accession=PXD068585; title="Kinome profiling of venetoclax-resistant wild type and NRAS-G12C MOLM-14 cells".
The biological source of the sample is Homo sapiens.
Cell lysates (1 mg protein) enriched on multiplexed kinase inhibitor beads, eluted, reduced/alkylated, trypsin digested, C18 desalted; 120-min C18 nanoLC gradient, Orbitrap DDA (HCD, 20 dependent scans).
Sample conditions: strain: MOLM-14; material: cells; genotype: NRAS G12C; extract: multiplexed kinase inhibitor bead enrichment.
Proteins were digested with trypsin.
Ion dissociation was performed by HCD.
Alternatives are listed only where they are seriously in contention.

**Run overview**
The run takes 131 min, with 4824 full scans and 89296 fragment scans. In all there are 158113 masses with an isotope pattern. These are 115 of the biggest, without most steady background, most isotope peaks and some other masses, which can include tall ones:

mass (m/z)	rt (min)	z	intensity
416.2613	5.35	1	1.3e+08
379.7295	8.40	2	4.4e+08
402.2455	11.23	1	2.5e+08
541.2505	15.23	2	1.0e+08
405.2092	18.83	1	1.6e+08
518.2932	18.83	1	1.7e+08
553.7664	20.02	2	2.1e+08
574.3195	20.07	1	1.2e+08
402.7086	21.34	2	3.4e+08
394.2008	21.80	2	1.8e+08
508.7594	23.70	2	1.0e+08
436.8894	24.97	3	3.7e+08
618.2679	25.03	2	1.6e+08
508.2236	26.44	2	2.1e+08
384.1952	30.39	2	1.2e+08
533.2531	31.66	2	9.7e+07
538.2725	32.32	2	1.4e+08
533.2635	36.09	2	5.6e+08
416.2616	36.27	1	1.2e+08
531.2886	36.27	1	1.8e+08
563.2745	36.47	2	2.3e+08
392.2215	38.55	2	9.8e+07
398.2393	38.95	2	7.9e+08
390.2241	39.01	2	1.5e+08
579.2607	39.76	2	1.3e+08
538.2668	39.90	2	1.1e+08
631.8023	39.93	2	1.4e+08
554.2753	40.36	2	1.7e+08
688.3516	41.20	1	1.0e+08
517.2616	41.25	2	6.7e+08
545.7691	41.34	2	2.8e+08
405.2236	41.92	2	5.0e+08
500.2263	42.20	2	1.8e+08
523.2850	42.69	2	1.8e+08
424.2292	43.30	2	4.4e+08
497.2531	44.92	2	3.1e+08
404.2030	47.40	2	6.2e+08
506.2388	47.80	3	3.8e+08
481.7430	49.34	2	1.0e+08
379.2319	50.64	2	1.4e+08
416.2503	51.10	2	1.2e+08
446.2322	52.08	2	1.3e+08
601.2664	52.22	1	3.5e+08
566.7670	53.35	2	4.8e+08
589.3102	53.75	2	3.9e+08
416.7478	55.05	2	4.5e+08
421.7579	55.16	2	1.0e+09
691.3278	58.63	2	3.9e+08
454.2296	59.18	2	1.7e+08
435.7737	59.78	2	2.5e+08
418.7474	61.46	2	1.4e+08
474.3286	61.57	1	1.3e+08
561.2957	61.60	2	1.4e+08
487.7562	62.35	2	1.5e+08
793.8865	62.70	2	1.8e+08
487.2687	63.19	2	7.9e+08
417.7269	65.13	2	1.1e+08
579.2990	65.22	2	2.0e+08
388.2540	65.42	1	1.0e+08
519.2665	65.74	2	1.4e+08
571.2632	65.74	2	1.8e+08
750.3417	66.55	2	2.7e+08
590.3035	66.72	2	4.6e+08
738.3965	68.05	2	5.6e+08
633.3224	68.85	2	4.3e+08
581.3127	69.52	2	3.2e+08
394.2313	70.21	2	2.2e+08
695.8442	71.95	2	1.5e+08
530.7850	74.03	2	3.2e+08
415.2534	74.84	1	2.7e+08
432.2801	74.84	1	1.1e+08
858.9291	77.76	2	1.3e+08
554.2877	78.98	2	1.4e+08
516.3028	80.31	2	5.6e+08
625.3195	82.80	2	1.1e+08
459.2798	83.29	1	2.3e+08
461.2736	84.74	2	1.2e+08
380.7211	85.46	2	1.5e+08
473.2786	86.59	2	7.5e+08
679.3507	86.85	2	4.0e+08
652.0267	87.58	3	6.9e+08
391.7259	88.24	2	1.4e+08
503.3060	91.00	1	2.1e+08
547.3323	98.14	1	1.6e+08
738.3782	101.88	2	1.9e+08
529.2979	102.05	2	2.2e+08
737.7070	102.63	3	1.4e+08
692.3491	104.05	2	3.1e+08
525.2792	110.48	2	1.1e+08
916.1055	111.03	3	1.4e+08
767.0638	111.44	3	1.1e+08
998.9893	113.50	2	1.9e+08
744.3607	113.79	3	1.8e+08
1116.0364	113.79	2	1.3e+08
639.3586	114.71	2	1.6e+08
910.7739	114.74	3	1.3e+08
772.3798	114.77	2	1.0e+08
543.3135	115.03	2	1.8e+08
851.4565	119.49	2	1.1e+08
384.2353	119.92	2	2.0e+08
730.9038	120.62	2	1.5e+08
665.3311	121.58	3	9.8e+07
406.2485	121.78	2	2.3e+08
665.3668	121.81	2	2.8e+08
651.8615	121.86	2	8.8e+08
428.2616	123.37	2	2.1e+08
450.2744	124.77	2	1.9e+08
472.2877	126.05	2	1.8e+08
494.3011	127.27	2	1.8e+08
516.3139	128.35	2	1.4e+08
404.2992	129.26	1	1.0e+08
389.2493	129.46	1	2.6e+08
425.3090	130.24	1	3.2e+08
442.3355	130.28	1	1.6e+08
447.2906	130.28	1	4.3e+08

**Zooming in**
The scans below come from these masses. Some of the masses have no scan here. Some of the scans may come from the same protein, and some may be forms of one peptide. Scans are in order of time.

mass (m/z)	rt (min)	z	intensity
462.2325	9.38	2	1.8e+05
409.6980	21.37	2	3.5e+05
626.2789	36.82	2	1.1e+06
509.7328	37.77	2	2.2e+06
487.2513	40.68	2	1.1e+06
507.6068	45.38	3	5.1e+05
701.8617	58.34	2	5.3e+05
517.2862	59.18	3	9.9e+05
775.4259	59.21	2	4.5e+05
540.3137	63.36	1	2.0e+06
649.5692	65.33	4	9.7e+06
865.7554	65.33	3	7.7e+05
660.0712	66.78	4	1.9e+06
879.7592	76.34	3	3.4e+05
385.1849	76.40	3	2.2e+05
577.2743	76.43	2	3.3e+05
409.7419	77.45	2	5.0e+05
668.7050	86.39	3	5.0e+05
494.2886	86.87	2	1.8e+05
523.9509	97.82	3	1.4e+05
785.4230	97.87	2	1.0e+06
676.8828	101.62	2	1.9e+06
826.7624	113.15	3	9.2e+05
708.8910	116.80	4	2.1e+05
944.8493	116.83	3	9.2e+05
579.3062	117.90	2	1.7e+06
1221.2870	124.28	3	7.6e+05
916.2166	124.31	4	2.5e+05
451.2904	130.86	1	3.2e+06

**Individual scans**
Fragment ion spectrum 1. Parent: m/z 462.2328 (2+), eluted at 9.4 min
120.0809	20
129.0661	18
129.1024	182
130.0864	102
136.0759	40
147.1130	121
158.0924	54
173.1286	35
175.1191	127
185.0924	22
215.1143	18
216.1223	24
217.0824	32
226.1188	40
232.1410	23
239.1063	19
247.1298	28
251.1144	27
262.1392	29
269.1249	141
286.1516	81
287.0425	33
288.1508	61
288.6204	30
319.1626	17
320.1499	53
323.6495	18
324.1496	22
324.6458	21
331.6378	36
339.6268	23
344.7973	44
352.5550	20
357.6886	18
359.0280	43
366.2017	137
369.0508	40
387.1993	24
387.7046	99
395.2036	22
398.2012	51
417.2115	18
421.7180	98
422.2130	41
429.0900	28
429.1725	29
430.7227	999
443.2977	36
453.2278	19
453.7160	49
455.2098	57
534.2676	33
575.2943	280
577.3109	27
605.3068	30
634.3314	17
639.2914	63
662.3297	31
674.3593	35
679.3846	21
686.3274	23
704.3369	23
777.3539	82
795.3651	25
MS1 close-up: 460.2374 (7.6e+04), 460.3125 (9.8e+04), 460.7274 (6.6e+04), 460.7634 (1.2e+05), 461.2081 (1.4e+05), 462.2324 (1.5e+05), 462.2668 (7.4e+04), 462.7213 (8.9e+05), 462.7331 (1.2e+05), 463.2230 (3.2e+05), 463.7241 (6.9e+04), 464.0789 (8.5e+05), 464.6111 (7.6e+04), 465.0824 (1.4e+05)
Best match: RTEFAGDK, probability 90%
From: Mitochondrial import inner membrane translocase subunit TIM44 (TIMM44, O43615)
Matched peaks:
120.0809,imm(F)
129.1024,y1-H2O+
130.0864,y1-NH3+
147.1130,y1+
262.1392,y2+
319.1626,y3+
387.1993,b3+
453.2278,parent-H2O++
453.7160,parent-NH3++
534.2676,b4+
577.3109,a5+
605.3068,b5+
634.3314,a6+
662.3297,b6+
777.3539,b7+

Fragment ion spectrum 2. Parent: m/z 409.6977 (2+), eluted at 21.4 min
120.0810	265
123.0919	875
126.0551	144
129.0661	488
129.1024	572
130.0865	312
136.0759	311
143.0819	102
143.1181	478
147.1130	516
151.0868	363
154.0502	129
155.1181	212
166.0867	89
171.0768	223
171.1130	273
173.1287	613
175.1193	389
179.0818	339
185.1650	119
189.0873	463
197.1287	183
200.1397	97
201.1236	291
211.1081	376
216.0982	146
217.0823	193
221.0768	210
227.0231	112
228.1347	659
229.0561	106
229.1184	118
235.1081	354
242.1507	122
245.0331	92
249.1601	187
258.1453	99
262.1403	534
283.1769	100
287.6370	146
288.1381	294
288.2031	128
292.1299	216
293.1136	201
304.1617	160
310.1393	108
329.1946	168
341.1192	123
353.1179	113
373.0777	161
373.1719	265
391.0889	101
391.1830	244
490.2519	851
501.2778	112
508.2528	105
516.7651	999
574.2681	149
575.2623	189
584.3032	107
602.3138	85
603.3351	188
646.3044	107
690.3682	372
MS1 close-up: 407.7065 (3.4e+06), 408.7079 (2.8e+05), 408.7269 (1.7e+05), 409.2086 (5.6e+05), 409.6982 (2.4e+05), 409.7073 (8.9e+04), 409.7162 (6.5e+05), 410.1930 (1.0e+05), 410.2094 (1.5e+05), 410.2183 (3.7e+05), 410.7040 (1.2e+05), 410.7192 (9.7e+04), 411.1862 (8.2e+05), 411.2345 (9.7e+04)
Best match: VQEAEDK, probability 50%; alternatively KDPSEDK, probability 10%; alternatively none of these, probability 40%
More than one peptide fits the precursor and some of the fragments.
Matched peaks, assuming the first:
129.1024,y1-H2O+
130.0865,y1-NH3+
147.1130,y1+
200.1397,a2+
211.1081,b2-NH3+
228.1347,b2+
262.1403,y2+
373.1719,y3-H2O+
391.1830,y3+

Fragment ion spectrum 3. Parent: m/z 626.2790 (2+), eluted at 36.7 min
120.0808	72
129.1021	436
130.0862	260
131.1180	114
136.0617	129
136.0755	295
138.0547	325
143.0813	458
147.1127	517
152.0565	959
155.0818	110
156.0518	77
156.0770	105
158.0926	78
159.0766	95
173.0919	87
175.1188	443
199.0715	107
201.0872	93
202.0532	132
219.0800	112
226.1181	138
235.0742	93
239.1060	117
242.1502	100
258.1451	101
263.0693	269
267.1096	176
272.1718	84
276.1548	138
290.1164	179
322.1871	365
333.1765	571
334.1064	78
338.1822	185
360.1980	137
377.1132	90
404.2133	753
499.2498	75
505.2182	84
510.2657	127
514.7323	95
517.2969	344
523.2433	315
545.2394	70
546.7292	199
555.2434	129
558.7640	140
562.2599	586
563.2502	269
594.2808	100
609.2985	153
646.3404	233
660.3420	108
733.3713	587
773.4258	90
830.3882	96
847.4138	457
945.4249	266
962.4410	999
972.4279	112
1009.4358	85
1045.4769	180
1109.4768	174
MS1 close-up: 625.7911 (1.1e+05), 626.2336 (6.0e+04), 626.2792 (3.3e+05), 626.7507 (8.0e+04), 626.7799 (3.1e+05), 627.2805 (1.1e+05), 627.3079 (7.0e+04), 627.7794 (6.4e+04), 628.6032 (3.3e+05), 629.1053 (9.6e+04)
Best match: AAM(+15.99)DNSEIAGEK, probability 99%
From: MICOS complex subunit MIC60 (IMMT, Q16891)
Matched peaks:
129.1021,y1-H2O+
130.0862,y1-NH3+
143.0813,b2+
147.1127,y1+
219.0800,int AM(+15.99)
226.1181,b3-CH4SO+
235.0742,int M(+15.99)D-CO
242.1502,int IAG
258.1451,y2-H2O+
263.0693,int M(+15.99)D
276.1548,y2+
290.1164,b3+
333.1765,y3+
334.1064,int AM(+15.99)D
377.1132,int M(+15.99)DN
404.2133,y4+
517.2969,y5+
523.2433,y10-CH4SO++
546.7292,y10-NH3++
555.2434,y10++
594.2808,parent-CH4SO++
646.3404,y6+
733.3713,y7+
830.3882,y8-NH3+
847.4138,y8+
962.4410,y9+
1045.4769,y10-CH4SO+
1109.4768,y10+

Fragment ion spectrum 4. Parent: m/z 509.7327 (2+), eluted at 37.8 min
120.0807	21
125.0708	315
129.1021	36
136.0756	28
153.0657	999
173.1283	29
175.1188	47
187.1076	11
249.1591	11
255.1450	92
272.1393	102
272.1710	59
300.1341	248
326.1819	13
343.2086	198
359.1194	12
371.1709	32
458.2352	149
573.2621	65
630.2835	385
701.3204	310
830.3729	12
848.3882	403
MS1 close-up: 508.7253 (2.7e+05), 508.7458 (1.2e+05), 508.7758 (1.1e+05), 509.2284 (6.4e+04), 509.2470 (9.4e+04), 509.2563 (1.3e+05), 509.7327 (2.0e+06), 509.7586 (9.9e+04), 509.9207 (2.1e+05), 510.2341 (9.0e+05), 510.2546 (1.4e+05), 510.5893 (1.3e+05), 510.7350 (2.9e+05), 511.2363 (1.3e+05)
Best match: unknown

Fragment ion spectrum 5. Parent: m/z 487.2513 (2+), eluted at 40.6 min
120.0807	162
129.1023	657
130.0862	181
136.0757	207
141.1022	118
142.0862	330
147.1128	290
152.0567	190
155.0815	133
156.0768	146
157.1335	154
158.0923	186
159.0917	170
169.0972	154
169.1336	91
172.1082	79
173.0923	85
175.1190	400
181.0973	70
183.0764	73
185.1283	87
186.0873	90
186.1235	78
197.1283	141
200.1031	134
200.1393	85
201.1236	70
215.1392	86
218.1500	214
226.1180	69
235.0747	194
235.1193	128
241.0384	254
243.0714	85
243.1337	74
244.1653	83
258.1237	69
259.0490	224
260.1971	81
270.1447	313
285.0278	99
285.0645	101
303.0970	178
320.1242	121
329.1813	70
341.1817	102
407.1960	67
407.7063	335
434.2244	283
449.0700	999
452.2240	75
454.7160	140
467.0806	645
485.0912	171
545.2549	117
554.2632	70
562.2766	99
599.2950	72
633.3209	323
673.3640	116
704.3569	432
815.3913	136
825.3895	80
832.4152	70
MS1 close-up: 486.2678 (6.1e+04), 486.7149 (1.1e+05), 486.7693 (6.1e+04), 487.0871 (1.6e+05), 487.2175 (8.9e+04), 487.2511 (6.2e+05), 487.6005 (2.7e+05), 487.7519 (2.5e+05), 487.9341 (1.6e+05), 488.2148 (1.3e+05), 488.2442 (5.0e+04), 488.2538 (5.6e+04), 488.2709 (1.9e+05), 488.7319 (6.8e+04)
Best match: (+42.01)-VQAAQSEAK, probability 90%
From: MICOS complex subunit MIC60 (IMMT, Q16891)
Matched peaks:
129.1023,y1-H2O+
130.0862,y1-NH3+
142.0862,b1+
147.1128,y1+
200.1393,y2-H2O+
201.1236,y2-NH3+
218.1500,y2+
270.1447,b2+
329.1813,y3-H2O+
341.1817,b3+
407.7063,y8-H2O++
434.2244,y4+
545.2549,y5-NH3+
633.3209,y6+
704.3569,y7+
815.3913,y8-NH3+
832.4152,y8+

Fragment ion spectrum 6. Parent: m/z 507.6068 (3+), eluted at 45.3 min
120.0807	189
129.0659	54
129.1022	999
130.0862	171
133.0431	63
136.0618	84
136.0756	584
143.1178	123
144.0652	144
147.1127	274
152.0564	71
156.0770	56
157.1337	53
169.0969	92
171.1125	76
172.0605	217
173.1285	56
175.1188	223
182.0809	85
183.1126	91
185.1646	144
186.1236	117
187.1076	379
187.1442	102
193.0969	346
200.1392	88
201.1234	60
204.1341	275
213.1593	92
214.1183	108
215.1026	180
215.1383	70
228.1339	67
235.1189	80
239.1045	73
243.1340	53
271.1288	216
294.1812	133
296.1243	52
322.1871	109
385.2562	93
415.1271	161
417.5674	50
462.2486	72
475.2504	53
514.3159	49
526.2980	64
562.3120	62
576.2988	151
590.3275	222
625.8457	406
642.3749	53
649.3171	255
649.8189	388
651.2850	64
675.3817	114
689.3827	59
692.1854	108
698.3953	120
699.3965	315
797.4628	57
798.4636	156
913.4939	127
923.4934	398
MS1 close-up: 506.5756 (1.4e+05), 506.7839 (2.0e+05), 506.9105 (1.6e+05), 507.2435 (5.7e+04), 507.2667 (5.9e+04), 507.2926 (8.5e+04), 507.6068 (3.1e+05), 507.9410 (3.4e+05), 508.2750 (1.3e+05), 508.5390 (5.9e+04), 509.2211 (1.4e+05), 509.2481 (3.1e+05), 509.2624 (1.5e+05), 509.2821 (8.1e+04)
Best match: (+42.01)-EVAGAKPHITAAEGK, probability 90%
From: MICOS complex subunit MIC60 (IMMT, Q16891)
Matched peaks:
129.1022,y1-H2O+
130.0862,y1-NH3+
144.0652,a1+
147.1127,y1+
172.0605,b1+
186.1236,y2-H2O+
187.1076,y2-NH3+
204.1341,y2+
228.1339,int VAG
243.1340,a2+
271.1288,b2+
417.5674,y13+++
462.2486,y9++
475.2504,y5+
526.2980,y10++
576.2988,y6+
590.3275,y12++
625.8457,y13++
675.3817,y14++
689.3827,y7+
923.4934,y9+

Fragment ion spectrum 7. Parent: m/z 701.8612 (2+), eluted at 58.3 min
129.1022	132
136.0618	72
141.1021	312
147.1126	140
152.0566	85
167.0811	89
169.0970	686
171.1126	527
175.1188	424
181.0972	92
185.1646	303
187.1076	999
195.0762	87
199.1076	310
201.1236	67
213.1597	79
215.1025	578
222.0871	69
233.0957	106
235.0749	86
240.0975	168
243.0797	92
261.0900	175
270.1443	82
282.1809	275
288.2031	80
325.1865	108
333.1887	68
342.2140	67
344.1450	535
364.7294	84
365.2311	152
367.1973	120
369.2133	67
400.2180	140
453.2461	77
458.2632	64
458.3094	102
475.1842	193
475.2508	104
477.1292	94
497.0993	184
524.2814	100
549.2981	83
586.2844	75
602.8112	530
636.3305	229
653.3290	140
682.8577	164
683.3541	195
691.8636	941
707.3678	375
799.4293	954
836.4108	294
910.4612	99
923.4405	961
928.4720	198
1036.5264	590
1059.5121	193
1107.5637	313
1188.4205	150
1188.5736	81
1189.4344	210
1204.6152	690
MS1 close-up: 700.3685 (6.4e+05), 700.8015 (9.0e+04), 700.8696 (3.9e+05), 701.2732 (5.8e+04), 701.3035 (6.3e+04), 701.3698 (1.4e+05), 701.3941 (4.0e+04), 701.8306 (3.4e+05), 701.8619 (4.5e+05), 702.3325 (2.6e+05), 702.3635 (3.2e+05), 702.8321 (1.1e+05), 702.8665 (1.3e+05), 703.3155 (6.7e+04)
Best match: PTPALSEASSSSIR, probability 99%
From: a variant or close relative of MICOS complex subunit MIC60 (IMMT, Q16891)
Matched peaks:
171.1126,a2+
175.1188,y1+
181.0972,b2-H2O+
199.1076,b2+
270.1443,int TPA
282.1809,int PAL
288.2031,y2+
367.1973,b4+
369.2133,int PALS
549.2981,y5+
602.8112,y12++
636.3305,y6+
653.3290,y13++
707.3678,y7+
836.4108,y8+
923.4405,y9+
1036.5264,y10+
1107.5637,y11+
1204.6152,y12+

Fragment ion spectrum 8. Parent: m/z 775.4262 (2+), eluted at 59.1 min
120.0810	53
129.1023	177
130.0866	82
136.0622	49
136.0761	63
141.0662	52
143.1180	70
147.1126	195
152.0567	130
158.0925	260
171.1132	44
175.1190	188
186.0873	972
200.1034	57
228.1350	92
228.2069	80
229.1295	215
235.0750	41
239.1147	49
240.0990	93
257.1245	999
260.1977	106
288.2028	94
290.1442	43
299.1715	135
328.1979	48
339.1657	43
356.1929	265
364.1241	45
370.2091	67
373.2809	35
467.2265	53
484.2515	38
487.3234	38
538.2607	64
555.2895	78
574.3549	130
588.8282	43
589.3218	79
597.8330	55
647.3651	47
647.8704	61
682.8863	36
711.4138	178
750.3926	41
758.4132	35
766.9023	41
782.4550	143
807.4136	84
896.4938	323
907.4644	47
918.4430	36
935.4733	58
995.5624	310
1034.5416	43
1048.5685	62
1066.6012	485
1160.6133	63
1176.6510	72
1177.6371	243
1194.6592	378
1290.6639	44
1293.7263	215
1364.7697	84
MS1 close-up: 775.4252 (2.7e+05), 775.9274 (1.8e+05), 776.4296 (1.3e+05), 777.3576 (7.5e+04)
Best match: NAAVQAVNAHSNILK, probability 99%
From: MICOS complex subunit MIC60 (IMMT, Q16891)
Matched peaks:
129.1023,y1-H2O+
130.0866,y1-NH3+
143.1180,int AV-CO
147.1126,y1+
158.0925,a2+
171.1132,int AV
186.0873,b2+
200.1034,int QA
228.1350,int VQ
229.1295,a3+
239.1147,b3-H2O+
240.0990,b3-NH3+
257.1245,b3+
260.1977,y2+
299.1715,int AVQ
328.1979,a4+
339.1657,b4-NH3+
356.1929,b4+
370.2091,int AAVQ
373.2809,y3+
467.2265,b5-NH3+
484.2515,b5+
487.3234,y4+
538.2607,b6-NH3+
555.2895,b6+
574.3549,y5+
588.8282,y11-H2O++
589.3218,y11-NH3++
597.8330,y11++
647.3651,y12++
647.8704,y12++ 13C
682.8863,y13++
711.4138,y6+
750.3926,b8-H2O+
782.4550,y7+
896.4938,y8+
995.5624,y9+
1066.6012,y10+
1176.6510,y11-H2O+
1177.6371,y11-NH3+
1194.6592,y11+
1290.6639,b13+
1293.7263,y12+
1364.7697,y13+

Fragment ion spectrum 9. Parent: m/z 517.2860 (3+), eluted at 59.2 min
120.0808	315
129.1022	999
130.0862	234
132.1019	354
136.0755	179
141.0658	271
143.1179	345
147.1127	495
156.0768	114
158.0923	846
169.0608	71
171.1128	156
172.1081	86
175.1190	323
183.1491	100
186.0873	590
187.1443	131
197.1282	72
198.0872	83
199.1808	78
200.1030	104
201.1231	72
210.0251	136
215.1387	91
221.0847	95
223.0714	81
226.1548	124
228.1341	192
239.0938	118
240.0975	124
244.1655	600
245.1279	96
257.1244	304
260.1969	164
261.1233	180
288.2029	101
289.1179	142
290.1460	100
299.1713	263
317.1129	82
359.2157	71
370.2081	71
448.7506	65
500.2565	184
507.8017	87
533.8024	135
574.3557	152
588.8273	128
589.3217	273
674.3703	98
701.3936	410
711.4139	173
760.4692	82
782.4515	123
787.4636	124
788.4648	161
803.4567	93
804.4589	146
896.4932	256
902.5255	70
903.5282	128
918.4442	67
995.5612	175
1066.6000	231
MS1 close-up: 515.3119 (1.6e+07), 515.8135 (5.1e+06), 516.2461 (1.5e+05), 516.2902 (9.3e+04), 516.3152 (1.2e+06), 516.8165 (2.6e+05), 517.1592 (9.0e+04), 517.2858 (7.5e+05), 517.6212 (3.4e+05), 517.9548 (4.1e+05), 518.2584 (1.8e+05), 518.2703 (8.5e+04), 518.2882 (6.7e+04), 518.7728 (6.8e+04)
Same neutral mass as scan 8, at another charge and at about the same time. The peaks in common include scan 8's y1+, y2+, y5+, y6+, y7+, y8+, y9+ and y10+.
Best match: NAAVQAVNAHSNILK, probability 99%
From: MICOS complex subunit MIC60 (IMMT, Q16891)
Matched peaks:
129.1022,y1-H2O+
130.0862,y1-NH3+
143.1179,int AV-CO
147.1127,y1+
158.0923,a2+
169.0608,b2-NH3+
171.1128,int AV
172.1081,int QA-CO
186.0873,b2+
187.1443,y3++
200.1030,int QA
228.1341,int VQ
240.0975,b3-NH3+
244.1655,y4++
257.1244,b3+
260.1969,y2+
299.1713,int AVQ
370.2081,int AAVQ
448.7506,y8++
533.8024,y10++
574.3557,y5+
588.8273,y11-H2O++
589.3217,y11-NH3++
674.3703,y13-NH3++
711.4139,y6+
782.4515,y7+
896.4932,y8+
995.5612,y9+
1066.6000,y10+

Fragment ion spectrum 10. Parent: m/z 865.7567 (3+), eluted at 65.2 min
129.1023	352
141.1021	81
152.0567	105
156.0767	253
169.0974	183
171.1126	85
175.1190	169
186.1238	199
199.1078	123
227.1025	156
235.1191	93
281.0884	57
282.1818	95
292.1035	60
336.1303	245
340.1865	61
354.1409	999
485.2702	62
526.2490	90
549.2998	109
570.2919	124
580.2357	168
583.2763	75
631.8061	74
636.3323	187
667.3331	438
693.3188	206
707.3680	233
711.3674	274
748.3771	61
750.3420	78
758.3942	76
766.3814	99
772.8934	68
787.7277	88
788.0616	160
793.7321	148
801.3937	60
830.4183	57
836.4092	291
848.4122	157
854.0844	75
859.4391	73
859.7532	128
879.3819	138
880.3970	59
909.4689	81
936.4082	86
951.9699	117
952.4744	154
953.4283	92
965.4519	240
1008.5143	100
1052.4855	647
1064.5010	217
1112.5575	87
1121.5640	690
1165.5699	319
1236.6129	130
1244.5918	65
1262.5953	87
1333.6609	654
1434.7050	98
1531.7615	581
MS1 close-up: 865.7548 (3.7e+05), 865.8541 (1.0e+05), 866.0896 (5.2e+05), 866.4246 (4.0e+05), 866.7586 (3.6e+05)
Best match: TDHPEIGEGKPTPALSEEASSSSIR, probability 99%
From: MICOS complex subunit MIC60 (IMMT, Q16891)
Matched peaks:
141.1021,int PA-CO
169.0974,int PA
171.1126,int IG
175.1190,y1+
186.1238,int GK
199.1078,int PT
227.1025,int PE
235.1191,int HP
282.1818,int PAL
336.1303,b3-H2O+
340.1865,int PEI
354.1409,b3+
526.2490,int PEIGE
549.2998,y5+
580.2357,b5+
583.2763,int PEIGEG
631.8061,b12++
636.3323,y6+
667.3331,y13++
693.3188,b6+
707.3680,y7+
750.3420,b7+
766.3814,y15++
793.7321,y23+++
836.4092,y8+
859.7532,parent-H2O+++
879.3819,b8+
936.4082,b9+
951.9699,y19++
952.4744,y19++ 13C
965.4519,y9+
1008.5143,y20++
1052.4855,y10+
1064.5010,b10+
1112.5575,y22-H2O++
1121.5640,y22++
1165.5699,y11+
1236.6129,y12+
1244.5918,b12-H2O+
1262.5953,b12+
1333.6609,y13+
1434.7050,y14+
1531.7615,y15+

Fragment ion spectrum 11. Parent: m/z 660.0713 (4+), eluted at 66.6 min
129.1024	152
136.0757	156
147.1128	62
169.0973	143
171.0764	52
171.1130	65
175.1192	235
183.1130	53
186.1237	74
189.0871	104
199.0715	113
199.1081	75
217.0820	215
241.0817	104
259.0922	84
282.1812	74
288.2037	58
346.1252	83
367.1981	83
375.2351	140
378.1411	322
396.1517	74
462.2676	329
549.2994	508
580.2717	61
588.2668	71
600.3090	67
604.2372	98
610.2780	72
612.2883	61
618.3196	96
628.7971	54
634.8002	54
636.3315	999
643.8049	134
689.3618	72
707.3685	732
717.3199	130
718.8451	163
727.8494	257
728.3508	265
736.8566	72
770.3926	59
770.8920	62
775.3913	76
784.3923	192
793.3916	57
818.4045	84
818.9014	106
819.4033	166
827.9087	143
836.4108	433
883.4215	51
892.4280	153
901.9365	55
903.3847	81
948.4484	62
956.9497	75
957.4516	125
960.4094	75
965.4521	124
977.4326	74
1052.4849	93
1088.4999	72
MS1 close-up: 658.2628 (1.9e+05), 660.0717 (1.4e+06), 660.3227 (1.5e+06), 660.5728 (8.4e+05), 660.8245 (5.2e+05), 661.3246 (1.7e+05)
Against scan 10, this peptide measures about 42.01 Da heavier. Shared peaks include that scan's y1+, y5+, y6+, y7+, y8+, y9+ and y10+. Moved by the same mass: that scan's b3+ to 396.1517.
Best match: (+42.01)-TDHPEIGEGKPTPALSEEASSSSIR, probability 90%
From: MICOS complex subunit MIC60 (IMMT, Q16891)
Matched peaks:
169.0973,int PA
171.1130,int IG
175.1192,y1+
186.1237,int GK
189.0871,int SE-CO
199.0715,int SE-H2O
199.1081,int PT
217.0820,int SE
241.0817,b2-H2O+
259.0922,b2+
282.1812,int PAL
288.2037,y2+
346.1252,int SEE
367.1981,int PTPA
375.2351,y3+
378.1411,b3-H2O+
396.1517,b3+
462.2676,y4+
549.2994,y5+
604.2372,b5-H2O+
618.3196,y6-H2O+
636.3315,y6+
643.8049,b12-H2O++
689.3618,y7-H2O+
707.3685,y7+
717.3199,b6-H2O+
727.8494,b14-H2O++
728.3508,b14-H2O++ 13C
736.8566,b14++
784.3923,b15-H2O++
793.3916,b15++
818.4045,y8-H2O+
827.9087,b16-H2O++
836.4108,y8+
892.4280,b17-H2O++
903.3847,b8-H2O+
956.9497,b18-H2O++
957.4516,b18-H2O++ 13C
960.4094,b9-H2O+
965.4521,y9+
1052.4849,y10+
1088.4999,b21++

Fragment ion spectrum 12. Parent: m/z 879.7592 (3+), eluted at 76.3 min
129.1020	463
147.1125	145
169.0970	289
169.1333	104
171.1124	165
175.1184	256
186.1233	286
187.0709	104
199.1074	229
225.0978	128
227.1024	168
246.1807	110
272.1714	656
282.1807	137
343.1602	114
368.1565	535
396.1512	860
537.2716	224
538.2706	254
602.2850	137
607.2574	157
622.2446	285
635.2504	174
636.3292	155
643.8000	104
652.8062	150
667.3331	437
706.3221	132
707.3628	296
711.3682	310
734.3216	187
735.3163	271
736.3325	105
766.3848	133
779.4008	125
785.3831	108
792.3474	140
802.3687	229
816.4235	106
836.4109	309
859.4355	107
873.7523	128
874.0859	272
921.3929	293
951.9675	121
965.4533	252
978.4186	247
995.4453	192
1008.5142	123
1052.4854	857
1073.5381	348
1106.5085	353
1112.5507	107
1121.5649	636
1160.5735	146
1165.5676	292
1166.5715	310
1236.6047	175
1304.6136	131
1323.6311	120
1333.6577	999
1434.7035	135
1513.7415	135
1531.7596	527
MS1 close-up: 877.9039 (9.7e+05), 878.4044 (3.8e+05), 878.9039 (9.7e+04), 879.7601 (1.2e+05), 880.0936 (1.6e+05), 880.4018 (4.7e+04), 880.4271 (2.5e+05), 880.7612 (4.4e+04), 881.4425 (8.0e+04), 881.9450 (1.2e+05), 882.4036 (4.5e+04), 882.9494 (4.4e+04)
Same neutral mass as scan 11, at another charge, but 10 min later. Recurring here: that scan's b3+, y1+, y6+, y7+, y8+, y9+ and y10+.
Best match: (+42.01)-TDHPEIGEGKPTPALSEEASSSSIR, probability 90%
From: MICOS complex subunit MIC60 (IMMT, Q16891)
Matched peaks:
169.0970,int PA
171.1124,int IG
175.1184,y1+
186.1233,int GK
187.0709,int GE
199.1074,int PT
227.1024,int PE
282.1807,int PAL
368.1565,a3+
396.1512,b3+
602.2850,b11++
622.2446,b5+
636.3292,y6+
643.8000,b12-H2O++
652.8062,b12++
667.3331,y13++
707.3628,y7+
766.3848,y15++
792.3474,b7+
836.4109,y8+
873.7523,parent-H2O+++
874.0859,parent-NH3+++
921.3929,b8+
951.9675,y19++
965.4533,y9+
978.4186,b9+
1008.5142,y20++
1052.4854,y10+
1106.5085,b10+
1112.5507,y22-H2O++
1121.5649,y22++
1165.5676,y11+
1166.5715,y11+ 13C
1236.6047,y12+
1304.6136,b12+
1333.6577,y13+
1434.7035,y14+
1513.7415,y15-H2O+
1531.7596,y15+

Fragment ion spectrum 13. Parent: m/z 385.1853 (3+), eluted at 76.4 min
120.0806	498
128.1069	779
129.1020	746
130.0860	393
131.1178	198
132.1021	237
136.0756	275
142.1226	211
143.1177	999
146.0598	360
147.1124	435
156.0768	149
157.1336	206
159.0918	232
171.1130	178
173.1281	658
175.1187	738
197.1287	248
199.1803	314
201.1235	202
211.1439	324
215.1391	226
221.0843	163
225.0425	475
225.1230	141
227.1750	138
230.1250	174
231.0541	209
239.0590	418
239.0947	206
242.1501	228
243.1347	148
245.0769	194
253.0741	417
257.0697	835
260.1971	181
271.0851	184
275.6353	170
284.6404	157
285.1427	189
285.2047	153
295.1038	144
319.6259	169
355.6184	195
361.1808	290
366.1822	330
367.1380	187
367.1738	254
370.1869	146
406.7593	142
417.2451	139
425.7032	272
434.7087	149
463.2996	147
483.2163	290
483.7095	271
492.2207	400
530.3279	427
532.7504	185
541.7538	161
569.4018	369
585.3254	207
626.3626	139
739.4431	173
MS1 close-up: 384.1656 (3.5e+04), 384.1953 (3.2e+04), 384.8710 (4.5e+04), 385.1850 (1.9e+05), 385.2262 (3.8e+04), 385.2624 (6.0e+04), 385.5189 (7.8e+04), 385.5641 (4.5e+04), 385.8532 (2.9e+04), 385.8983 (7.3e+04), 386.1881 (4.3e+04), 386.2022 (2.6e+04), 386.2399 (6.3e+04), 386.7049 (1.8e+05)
Best match: AVDEAADALLK plus a calcium ion in place of two protons (+37.947 Da), site not determined, probability 90%
From: MICOS complex subunit MIC60 (IMMT, Q16891)
Matched peaks:
129.1020,y1-H2O+
130.0860,y1-NH3+
143.1177,a2+
147.1124,y1+
171.1130,b2+
260.1971,y2+
361.1808,y7-H2O++
370.1869,y7++
425.7032,y8-H2O++
434.7087,y8++
483.2163,y9-H2O++
483.7095,y9-NH3++
492.2207,y9++
532.7504,y10-H2O++
541.7538,y10++

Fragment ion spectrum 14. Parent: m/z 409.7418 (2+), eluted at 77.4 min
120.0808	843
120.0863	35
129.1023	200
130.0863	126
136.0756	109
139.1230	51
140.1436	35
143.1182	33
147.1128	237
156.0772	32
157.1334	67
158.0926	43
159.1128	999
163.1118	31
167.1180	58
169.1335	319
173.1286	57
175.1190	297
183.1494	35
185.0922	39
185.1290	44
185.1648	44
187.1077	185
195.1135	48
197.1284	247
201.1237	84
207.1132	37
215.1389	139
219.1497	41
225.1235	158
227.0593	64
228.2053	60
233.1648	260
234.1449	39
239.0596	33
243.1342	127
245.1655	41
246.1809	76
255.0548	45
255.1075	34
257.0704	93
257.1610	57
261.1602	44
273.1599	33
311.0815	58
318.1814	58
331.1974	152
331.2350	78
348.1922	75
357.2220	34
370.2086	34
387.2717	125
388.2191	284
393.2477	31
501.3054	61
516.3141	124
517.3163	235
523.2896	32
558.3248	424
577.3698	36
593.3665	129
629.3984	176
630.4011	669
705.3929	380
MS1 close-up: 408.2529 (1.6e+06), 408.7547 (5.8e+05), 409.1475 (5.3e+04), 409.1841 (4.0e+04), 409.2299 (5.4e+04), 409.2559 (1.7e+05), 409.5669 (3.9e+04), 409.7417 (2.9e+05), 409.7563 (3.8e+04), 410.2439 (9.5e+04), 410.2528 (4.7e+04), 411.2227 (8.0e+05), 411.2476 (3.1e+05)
Best match: IFGLGPSK, probability 99%
From: Mediator of RNA polymerase II transcription subunit 12 (MED12, Q93074)
Matched peaks:
120.0808,imm(F)
129.1023,y1-H2O+
130.0863,y1-NH3+
147.1128,y1+
233.1648,a2+
234.1449,y2+
261.1602,b2+
318.1814,b3+
331.1974,y3+
370.2086,y4-H2O+
388.2191,y4+
501.3054,y5+
558.3248,y6+
705.3929,y7+

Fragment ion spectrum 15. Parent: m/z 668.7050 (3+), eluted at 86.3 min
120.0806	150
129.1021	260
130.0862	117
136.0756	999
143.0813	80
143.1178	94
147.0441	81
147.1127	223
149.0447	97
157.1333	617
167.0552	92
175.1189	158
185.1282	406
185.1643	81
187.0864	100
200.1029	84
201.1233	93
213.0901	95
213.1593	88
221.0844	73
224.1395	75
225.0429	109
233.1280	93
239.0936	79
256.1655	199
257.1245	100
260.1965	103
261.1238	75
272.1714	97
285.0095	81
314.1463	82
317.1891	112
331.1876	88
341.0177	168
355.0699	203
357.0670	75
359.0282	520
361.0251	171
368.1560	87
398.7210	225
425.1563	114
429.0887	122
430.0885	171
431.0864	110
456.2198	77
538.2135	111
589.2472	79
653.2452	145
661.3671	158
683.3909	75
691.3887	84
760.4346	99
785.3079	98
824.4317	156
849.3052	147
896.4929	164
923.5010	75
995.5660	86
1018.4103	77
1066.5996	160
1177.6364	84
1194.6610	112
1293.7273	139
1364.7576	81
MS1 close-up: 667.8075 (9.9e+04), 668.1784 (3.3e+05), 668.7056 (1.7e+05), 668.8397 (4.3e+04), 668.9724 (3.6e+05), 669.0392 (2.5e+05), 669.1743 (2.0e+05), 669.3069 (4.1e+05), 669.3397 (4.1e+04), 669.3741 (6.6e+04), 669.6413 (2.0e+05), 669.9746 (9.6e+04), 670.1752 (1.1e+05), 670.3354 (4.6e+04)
Relative to scan 8, this peptide measures about 454.26 Da heavier. Recurring here: that scan's y1+, y2+, y8+, y9+, y10+, y11+, y12+ and y13+.
Best match: AIAAQNAAVQAVNAHSNILK, probability 99%
From: MICOS complex subunit MIC60 (IMMT, Q16891)
Matched peaks:
129.1021,y1-H2O+
130.0862,y1-NH3+
147.1127,y1+
157.1333,a2+
185.1282,b2+
256.1655,b3+
257.1245,int NAA
260.1965,y2+
314.1463,int AQN
896.4929,y8+
995.5660,y9+
1066.5996,y10+
1177.6364,y11-NH3+
1194.6610,y11+
1293.7273,y12+
1364.7576,y13+

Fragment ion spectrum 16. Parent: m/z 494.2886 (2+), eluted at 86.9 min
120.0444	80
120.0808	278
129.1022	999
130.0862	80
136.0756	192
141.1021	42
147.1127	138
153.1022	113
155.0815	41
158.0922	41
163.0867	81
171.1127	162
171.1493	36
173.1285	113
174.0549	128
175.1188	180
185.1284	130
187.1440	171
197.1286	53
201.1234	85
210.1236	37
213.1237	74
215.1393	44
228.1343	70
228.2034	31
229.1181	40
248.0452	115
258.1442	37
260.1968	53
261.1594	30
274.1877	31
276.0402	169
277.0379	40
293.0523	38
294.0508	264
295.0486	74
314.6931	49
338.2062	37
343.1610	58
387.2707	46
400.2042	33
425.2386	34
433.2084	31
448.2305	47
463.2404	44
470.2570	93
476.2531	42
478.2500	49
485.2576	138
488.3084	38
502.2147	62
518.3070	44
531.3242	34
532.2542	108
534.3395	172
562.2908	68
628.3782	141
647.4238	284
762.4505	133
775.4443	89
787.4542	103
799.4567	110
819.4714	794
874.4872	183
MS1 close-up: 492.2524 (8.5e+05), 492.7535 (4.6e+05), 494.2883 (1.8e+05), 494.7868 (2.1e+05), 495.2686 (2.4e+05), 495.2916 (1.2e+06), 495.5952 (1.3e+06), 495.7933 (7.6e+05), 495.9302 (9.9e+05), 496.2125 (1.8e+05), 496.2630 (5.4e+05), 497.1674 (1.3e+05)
Best match: ISGELDILK, probability 90%
From: Mitochondrial import inner membrane translocase subunit TIM44 (TIMM44, O43615)
Matched peaks:
129.1022,y1-H2O+
130.0862,y1-NH3+
147.1127,y1+
173.1285,a2+
201.1234,b2+
258.1442,b3+
260.1968,y2+
488.3084,y4+
787.4542,y7+
874.4872,y8+

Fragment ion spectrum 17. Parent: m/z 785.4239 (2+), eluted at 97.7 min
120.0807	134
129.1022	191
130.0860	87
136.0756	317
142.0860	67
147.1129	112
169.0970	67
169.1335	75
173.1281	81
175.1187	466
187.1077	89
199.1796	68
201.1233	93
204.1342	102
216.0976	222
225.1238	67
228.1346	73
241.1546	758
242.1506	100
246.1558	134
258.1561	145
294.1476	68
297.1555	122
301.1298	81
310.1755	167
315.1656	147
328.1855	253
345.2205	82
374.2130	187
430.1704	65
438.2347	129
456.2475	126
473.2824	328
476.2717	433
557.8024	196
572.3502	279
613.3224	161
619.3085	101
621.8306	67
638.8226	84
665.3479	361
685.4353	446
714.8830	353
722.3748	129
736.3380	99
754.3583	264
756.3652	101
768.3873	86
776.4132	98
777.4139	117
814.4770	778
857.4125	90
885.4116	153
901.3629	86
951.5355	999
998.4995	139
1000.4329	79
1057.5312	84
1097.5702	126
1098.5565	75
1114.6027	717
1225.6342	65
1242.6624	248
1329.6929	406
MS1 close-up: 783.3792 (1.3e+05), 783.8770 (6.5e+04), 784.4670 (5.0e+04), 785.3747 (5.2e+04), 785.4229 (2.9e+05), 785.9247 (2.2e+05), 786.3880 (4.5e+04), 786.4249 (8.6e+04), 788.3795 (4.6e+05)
Best match: (+42.01)-VVSQYHELVVQAR, probability 90%
From: MICOS complex subunit MIC60 (IMMT, Q16891)
Matched peaks:
136.0756,imm(Y)
142.0860,b1+
169.0970,int VS-H2O
175.1187,y1+
187.1077,int VS
216.0976,int SQ
228.1346,int VQ
241.1546,b2+
246.1558,y2+
297.1555,int VSQ-H2O
301.1298,int YH
310.1755,b3-H2O+
315.1656,int VSQ
328.1855,b3+
374.2130,y3+
430.1704,int YHE
438.2347,b4-H2O+
456.2475,b4+
473.2824,y4+
476.2717,y8++
557.8024,y9++
572.3502,y5+
613.3224,y10-NH3++
619.3085,b5+
621.8306,y10++
665.3479,y11++
685.4353,y6+
714.8830,y12++
756.3652,b6+
776.4132,parent-H2O++
814.4770,y7+
857.4125,a7+
885.4116,b7+
951.5355,y8+
998.4995,b8+
1097.5702,b9+
1114.6027,y9+
1225.6342,y10-NH3+
1242.6624,y10+
1329.6929,y11+

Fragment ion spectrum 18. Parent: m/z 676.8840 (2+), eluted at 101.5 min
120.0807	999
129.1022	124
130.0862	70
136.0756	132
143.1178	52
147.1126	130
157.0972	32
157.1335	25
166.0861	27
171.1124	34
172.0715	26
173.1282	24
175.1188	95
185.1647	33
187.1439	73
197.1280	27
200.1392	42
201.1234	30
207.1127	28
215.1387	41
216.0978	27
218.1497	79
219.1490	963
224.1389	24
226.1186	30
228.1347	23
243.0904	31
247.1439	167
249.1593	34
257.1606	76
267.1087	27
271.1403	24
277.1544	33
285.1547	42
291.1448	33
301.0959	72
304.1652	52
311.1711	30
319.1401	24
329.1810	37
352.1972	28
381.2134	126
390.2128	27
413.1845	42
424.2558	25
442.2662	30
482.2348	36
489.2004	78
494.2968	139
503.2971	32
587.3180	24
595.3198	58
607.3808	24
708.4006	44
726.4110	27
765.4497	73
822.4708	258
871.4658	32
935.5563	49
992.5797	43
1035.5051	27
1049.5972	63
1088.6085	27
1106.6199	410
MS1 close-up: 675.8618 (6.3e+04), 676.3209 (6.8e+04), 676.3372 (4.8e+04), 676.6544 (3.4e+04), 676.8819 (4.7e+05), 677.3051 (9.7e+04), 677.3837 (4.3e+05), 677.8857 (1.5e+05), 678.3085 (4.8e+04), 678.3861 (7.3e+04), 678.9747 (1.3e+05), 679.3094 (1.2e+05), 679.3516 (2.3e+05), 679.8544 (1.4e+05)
Best match: FVGGGIGGTILYAK, probability 99%
From: MICOS complex subunit MIC60 (IMMT, Q16891)
Matched peaks:
120.0807,imm(F)
129.1022,y1-H2O+
130.0862,y1-NH3+
136.0756,imm(Y)
143.1178,int GI-CO
147.1126,y1+
157.0972,int VG
171.1124,int GI
172.0715,int GGG
187.1439,int TI-CO
197.1280,int TI-H2O
200.1392,y2-H2O+
201.1234,y2-NH3+
215.1387,int TI
216.0978,int GGT
218.1497,y2+
219.1490,a2+
228.1347,int GGI
247.1439,b2+
249.1593,int LY-CO
271.1403,int VGGG
277.1544,int LY
285.1547,int GGGI
304.1652,b3+
329.1810,int IGGT
381.2134,y3+
494.2968,y4+
607.3808,y5+
765.4497,y7+
822.4708,y8+
935.5563,y9+
992.5797,y10+
1049.5972,y11+
1088.6085,y12-H2O+
1106.6199,y12+

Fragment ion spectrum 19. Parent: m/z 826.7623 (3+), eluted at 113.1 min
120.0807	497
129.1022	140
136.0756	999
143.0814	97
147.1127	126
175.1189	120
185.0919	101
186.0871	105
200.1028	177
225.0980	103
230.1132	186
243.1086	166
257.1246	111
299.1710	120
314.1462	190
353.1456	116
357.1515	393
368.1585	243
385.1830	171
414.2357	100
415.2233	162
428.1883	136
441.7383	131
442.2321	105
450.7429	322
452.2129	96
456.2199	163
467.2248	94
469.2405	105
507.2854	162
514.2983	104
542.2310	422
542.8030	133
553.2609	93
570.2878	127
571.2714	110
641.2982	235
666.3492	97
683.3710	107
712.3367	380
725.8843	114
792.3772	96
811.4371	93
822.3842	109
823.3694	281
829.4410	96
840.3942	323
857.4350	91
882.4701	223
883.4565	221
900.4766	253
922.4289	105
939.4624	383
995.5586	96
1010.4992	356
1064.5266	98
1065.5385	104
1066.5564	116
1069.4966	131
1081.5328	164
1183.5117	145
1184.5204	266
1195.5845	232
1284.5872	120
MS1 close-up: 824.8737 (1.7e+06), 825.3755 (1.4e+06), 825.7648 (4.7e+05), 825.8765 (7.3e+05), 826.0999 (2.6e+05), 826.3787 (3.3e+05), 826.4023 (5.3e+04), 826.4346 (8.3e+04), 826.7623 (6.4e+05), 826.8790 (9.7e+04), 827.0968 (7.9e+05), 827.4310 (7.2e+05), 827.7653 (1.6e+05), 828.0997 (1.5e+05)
Best match: QTASVTLQAIAAQNAAVQAVNAHSN, probability 99%
From: MICOS complex subunit MIC60 (IMMT, Q16891)
Matched peaks:
143.0814,int AA
186.0871,int NA
200.1028,int QA
225.0980,int HS
230.1132,b2+
243.1086,int QN
257.1246,int NAA
299.1710,int AVQ
314.1462,int AQN
357.1515,y3+
385.1830,int AAQN
414.2357,int TLQA
428.1883,y4+
469.2405,b5-H2O+
542.2310,y5+
570.2878,b6-H2O+
571.2714,b6-NH3+
641.2982,y6+
683.3710,b7-H2O+
712.3367,y7+
811.4371,b8-H2O+
822.3842,y8-H2O+
823.3694,y8-NH3+
829.4410,b8+
840.3942,y8+
882.4701,b9-H2O+
883.4565,b9-NH3+
900.4766,b9+
922.4289,y9-NH3+
939.4624,y9+
995.5586,b10-H2O+
1010.4992,y10+
1081.5328,y11+
1195.5845,y12+

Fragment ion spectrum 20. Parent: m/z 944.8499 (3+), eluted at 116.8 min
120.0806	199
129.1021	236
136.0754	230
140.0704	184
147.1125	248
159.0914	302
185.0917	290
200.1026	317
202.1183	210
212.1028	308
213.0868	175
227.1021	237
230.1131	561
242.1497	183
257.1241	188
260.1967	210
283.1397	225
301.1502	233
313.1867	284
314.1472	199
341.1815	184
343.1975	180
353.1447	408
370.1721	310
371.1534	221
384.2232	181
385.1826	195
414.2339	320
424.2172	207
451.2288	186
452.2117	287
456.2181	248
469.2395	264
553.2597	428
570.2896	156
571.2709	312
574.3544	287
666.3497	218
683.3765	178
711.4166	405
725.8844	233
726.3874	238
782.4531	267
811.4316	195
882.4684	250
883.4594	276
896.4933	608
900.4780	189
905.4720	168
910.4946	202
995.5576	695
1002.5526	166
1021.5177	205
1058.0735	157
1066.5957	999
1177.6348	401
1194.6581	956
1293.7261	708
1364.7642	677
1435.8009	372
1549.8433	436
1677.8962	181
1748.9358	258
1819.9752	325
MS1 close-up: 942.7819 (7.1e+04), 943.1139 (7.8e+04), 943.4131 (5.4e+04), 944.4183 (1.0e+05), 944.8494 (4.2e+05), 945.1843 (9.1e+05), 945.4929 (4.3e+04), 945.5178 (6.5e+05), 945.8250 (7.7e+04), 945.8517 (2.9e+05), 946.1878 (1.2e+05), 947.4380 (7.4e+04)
Against scan 19, this peptide measures about 354.26 Da heavier. Recurring here: that scan's b2+ and b9+. Moved by the same mass: that scan's y3+ to 711.4166 (y6+ here), y4+ to 782.4531 (y7+ here), y5+ to 896.4933 (y8+ here), y6+ to 995.5576 (y9+ here), y7+ to 1066.5957 (y10+ here).
Best match: QTASVTLQAIAAQNAAVQAVNAHSNILK, probability 99%
From: MICOS complex subunit MIC60 (IMMT, Q16891)
Matched peaks:
129.1021,y1-H2O+
147.1125,y1+
200.1026,int QA
202.1183,a2+
212.1028,b2-H2O+
213.0868,b2-NH3+
230.1131,b2+
242.1497,int LQ
257.1241,int NAA
260.1967,y2+
283.1397,b3-H2O+
301.1502,b3+
313.1867,int LQA
314.1472,int AQN
343.1975,int TLQ
370.1721,b4-H2O+
371.1534,b4-NH3+
384.2232,int QAIA
385.1826,int AAQN
414.2339,int TLQA
469.2395,b5-H2O+
570.2896,b6-H2O+
571.2709,b6-NH3+
574.3544,y5+
683.3765,b7-H2O+
711.4166,y6+
782.4531,y7+
811.4316,b8-H2O+
882.4684,b9-H2O+
883.4594,b9-NH3+
896.4933,y8+
900.4780,b9+
910.4946,y18++
995.5576,y9+
1002.5526,y20++
1058.0735,y21-NH3++
1066.5957,y10+
1177.6348,y11-NH3+
1194.6581,y11+
1293.7261,y12+
1364.7642,y13+
1435.8009,y14+
1549.8433,y15+
1677.8962,y16+
1748.9358,y17+
1819.9752,y18+

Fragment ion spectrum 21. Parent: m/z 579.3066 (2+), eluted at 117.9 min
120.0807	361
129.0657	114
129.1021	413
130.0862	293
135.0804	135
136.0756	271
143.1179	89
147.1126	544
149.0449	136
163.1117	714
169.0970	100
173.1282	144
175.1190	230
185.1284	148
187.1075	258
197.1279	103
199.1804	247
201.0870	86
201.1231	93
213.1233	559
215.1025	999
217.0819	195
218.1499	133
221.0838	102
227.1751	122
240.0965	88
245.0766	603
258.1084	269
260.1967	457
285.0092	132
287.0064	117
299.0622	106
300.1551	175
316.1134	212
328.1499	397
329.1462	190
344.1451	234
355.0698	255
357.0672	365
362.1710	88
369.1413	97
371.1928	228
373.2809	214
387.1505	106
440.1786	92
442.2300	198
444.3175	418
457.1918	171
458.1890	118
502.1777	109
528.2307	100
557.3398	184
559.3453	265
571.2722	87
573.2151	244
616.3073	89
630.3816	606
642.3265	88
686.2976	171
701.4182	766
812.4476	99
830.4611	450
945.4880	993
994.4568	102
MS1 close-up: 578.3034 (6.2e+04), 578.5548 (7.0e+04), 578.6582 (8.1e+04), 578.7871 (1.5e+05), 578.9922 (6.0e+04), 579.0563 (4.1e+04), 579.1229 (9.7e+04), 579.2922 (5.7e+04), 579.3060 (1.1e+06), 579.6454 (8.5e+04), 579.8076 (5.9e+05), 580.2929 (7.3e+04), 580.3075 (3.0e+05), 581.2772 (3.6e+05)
Best match: (+42.01)-AVDEAADALLK, probability 90%
From: MICOS complex subunit MIC60 (IMMT, Q16891)
Matched peaks:
129.1021,y1-H2O+
130.0862,y1-NH3+
147.1126,y1+
185.1284,a2+
187.1075,int VD-CO
199.1804,int LL-CO
201.0870,int EA
213.1233,b2+
215.1025,int VD
217.0819,int DE-CO
227.1751,int LL
245.0766,int DE
258.1084,int AAD
260.1967,y2+
300.1551,a3+
316.1134,int DEA
328.1499,b3+
329.1462,int AADA
344.1451,int VDE
371.1928,int ADAL
373.2809,y3+
387.1505,int DEAA
444.3175,y4+
457.1918,b4+
528.2307,b5+
559.3453,y5+
630.3816,y6+
701.4182,y7+
812.4476,y8-H2O+
830.4611,y8+
945.4880,y9+

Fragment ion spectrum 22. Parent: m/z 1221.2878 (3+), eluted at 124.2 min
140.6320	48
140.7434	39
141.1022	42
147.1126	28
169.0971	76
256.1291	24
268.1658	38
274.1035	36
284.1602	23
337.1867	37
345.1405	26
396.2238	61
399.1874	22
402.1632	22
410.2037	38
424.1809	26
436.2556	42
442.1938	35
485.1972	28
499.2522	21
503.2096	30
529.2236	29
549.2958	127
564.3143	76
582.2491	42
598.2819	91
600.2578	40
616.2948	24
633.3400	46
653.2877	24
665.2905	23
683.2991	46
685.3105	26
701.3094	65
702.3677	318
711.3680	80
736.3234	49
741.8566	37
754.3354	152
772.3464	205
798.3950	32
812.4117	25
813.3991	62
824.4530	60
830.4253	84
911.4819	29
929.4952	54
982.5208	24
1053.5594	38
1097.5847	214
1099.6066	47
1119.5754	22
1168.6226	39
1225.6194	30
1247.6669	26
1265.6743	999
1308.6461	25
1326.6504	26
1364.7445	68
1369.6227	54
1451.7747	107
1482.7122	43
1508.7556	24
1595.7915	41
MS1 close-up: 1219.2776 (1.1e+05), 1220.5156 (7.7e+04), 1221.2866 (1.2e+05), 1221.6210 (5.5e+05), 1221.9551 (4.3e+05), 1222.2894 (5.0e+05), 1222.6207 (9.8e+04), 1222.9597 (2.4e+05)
Best match: GDTPASATAPTEAAQIISAAGDTLSVPAPAVQPEESLK, probability 90%
From: MICOS complex subunit MIC60 (IMMT, Q16891)
Matched peaks:
141.1022,int PA-CO
147.1126,y1+
169.0971,int PA
256.1291,int PAS
268.1658,int VPA
274.1035,b3+
284.1602,int SVP
337.1867,int PAPA
345.1405,int AGDT
396.2238,int PAVQ
399.1874,int APTE
424.1809,b5-H2O+
436.2556,int PAPAV
442.1938,b5+
499.2522,int PASATA
529.2236,b6+
549.2958,y10++
564.3143,int PAPAVQ
582.2491,b7-H2O+
598.2819,int PTEAAQ
600.2578,b7+
633.3400,y12++
683.2991,b8-H2O+
701.3094,b8+
702.3677,y6+
754.3354,b9-H2O+
772.3464,b9+
812.4117,y7-H2O+
813.3991,y7-NH3+
824.4530,y16-H2O++
830.4253,y7+
911.4819,y8-H2O+
929.4952,y8+
982.5208,y9-H2O+
1097.5847,y10+
1168.6226,y11+
1247.6669,y12-H2O+
1265.6743,y12+
1364.7445,y13+
1369.6227,b15+
1451.7747,y14+
1482.7122,b16+
1595.7915,b17+

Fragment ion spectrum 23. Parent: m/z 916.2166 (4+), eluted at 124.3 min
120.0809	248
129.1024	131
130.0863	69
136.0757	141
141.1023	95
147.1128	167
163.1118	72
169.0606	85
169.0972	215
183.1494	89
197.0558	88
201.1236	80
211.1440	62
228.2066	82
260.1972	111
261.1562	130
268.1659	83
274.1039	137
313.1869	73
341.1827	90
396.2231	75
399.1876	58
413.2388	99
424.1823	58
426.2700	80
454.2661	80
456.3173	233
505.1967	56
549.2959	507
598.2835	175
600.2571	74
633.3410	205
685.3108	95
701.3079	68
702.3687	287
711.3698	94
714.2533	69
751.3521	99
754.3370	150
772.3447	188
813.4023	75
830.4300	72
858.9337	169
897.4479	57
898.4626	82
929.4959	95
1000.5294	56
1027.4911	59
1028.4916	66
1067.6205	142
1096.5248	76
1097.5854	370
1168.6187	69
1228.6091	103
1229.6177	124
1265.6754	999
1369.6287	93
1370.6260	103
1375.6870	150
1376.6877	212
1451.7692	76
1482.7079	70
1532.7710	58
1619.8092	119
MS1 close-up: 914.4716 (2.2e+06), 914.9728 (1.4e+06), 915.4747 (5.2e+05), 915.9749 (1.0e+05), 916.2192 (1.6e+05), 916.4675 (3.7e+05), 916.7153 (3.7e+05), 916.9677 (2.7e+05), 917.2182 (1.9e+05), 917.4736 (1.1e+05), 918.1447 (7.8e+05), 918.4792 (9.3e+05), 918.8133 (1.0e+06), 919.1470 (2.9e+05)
The same neutral mass as scan 22, in a different charge state and at about the same time. Recurring here: scan 22's y7+, y8+, y10+, y10++, y11+, y12+, y12++ and y14+.
Best match: GDTPASATAPTEAAQIISAAGDTLSVPAPAVQPEESLK, probability 90%
From: MICOS complex subunit MIC60 (IMMT, Q16891)
Matched peaks:
129.1024,y1-H2O+
130.0863,y1-NH3+
141.1023,int PA-CO
147.1128,y1+
169.0972,int PA
201.1236,int IS
260.1972,y2+
268.1659,int VPA
274.1039,b3+
313.1869,int AQI
341.1827,int ATAP
396.2231,int PAVQ
399.1876,int APTE
424.1823,b5-H2O+
426.2700,int AQII
549.2959,y10++
598.2835,int PTEAAQ
600.2571,b7+
633.3410,y12++
701.3079,b8+
702.3687,y6+
754.3370,b9-H2O+
772.3447,b9+
813.4023,y7-NH3+
830.4300,y7+
929.4959,y8+
1000.5294,y9+
1097.5854,y10+
1168.6187,y11+
1265.6754,y12+
1369.6287,b15+
1370.6260,b15+ 13C
1451.7692,y14+
1482.7079,b16+

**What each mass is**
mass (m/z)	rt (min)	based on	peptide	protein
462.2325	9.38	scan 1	RTEFAGDK	TIMM44
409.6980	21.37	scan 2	VQEAEDK (only a guess)	-
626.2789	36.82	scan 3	AAM(+15.99)DNSEIAGEK	IMMT
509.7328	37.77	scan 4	unknown	-
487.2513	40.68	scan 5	(+42.01)-VQAAQSEAK	IMMT
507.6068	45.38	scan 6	(+42.01)-EVAGAKPHITAAEGK	IMMT
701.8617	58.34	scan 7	PTPALSEASSSSIR	a variant or close relative of IMMT
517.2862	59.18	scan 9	NAAVQAVNAHSNILK	IMMT
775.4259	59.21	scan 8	NAAVQAVNAHSNILK	IMMT
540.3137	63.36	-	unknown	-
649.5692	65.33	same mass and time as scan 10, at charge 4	TDHPEIGEGKPTPALSEEASSSSIR	IMMT
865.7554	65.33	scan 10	TDHPEIGEGKPTPALSEEASSSSIR	IMMT
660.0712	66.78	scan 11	(+42.01)-TDHPEIGEGKPTPALSEEASSSSIR	IMMT
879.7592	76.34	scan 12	(+42.01)-TDHPEIGEGKPTPALSEEASSSSIR	IMMT
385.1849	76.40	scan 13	AVDEAADALLK + a calcium ion in place of two protons (+37.947 Da) (site open)	IMMT
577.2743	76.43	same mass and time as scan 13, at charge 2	AVDEAADALLK with a calcium ion in place of two protons (+37.947 Da) (unlocalised)	IMMT
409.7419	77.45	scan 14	IFGLGPSK	MED12
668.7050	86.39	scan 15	AIAAQNAAVQAVNAHSNILK	IMMT
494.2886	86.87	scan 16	ISGELDILK	TIMM44
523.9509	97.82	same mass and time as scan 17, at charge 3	(+42.01)-VVSQYHELVVQAR	IMMT
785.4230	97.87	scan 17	(+42.01)-VVSQYHELVVQAR	IMMT
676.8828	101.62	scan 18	FVGGGIGGTILYAK	IMMT
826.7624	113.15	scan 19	QTASVTLQAIAAQNAAVQAVNAHSN	IMMT
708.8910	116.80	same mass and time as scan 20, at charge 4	QTASVTLQAIAAQNAAVQAVNAHSNILK	IMMT
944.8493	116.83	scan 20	QTASVTLQAIAAQNAAVQAVNAHSNILK	IMMT
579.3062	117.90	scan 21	(+42.01)-AVDEAADALLK	IMMT
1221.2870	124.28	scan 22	GDTPASATAPTEAAQIISAAGDTLSVPAPAVQPEESLK	IMMT
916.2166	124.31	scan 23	GDTPASATAPTEAAQIISAAGDTLSVPAPAVQPEESLK	IMMT
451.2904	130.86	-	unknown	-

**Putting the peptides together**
- Scans 1 and 16: 2 peptides of Mitochondrial import inner membrane translocase subunit TIM44 (TIMM44, O43615). These scans cover residues 210-217 and 332-340 of its 452 residues.
- Scans 3, 5, 6, 7, 8, 9, 10, 11, 12, 13, 15, 17, 18, 19, 20, 21, 22 and 23: 13 peptides of MICOS complex subunit MIC60 (IMMT, Q16891) or of its close relatives.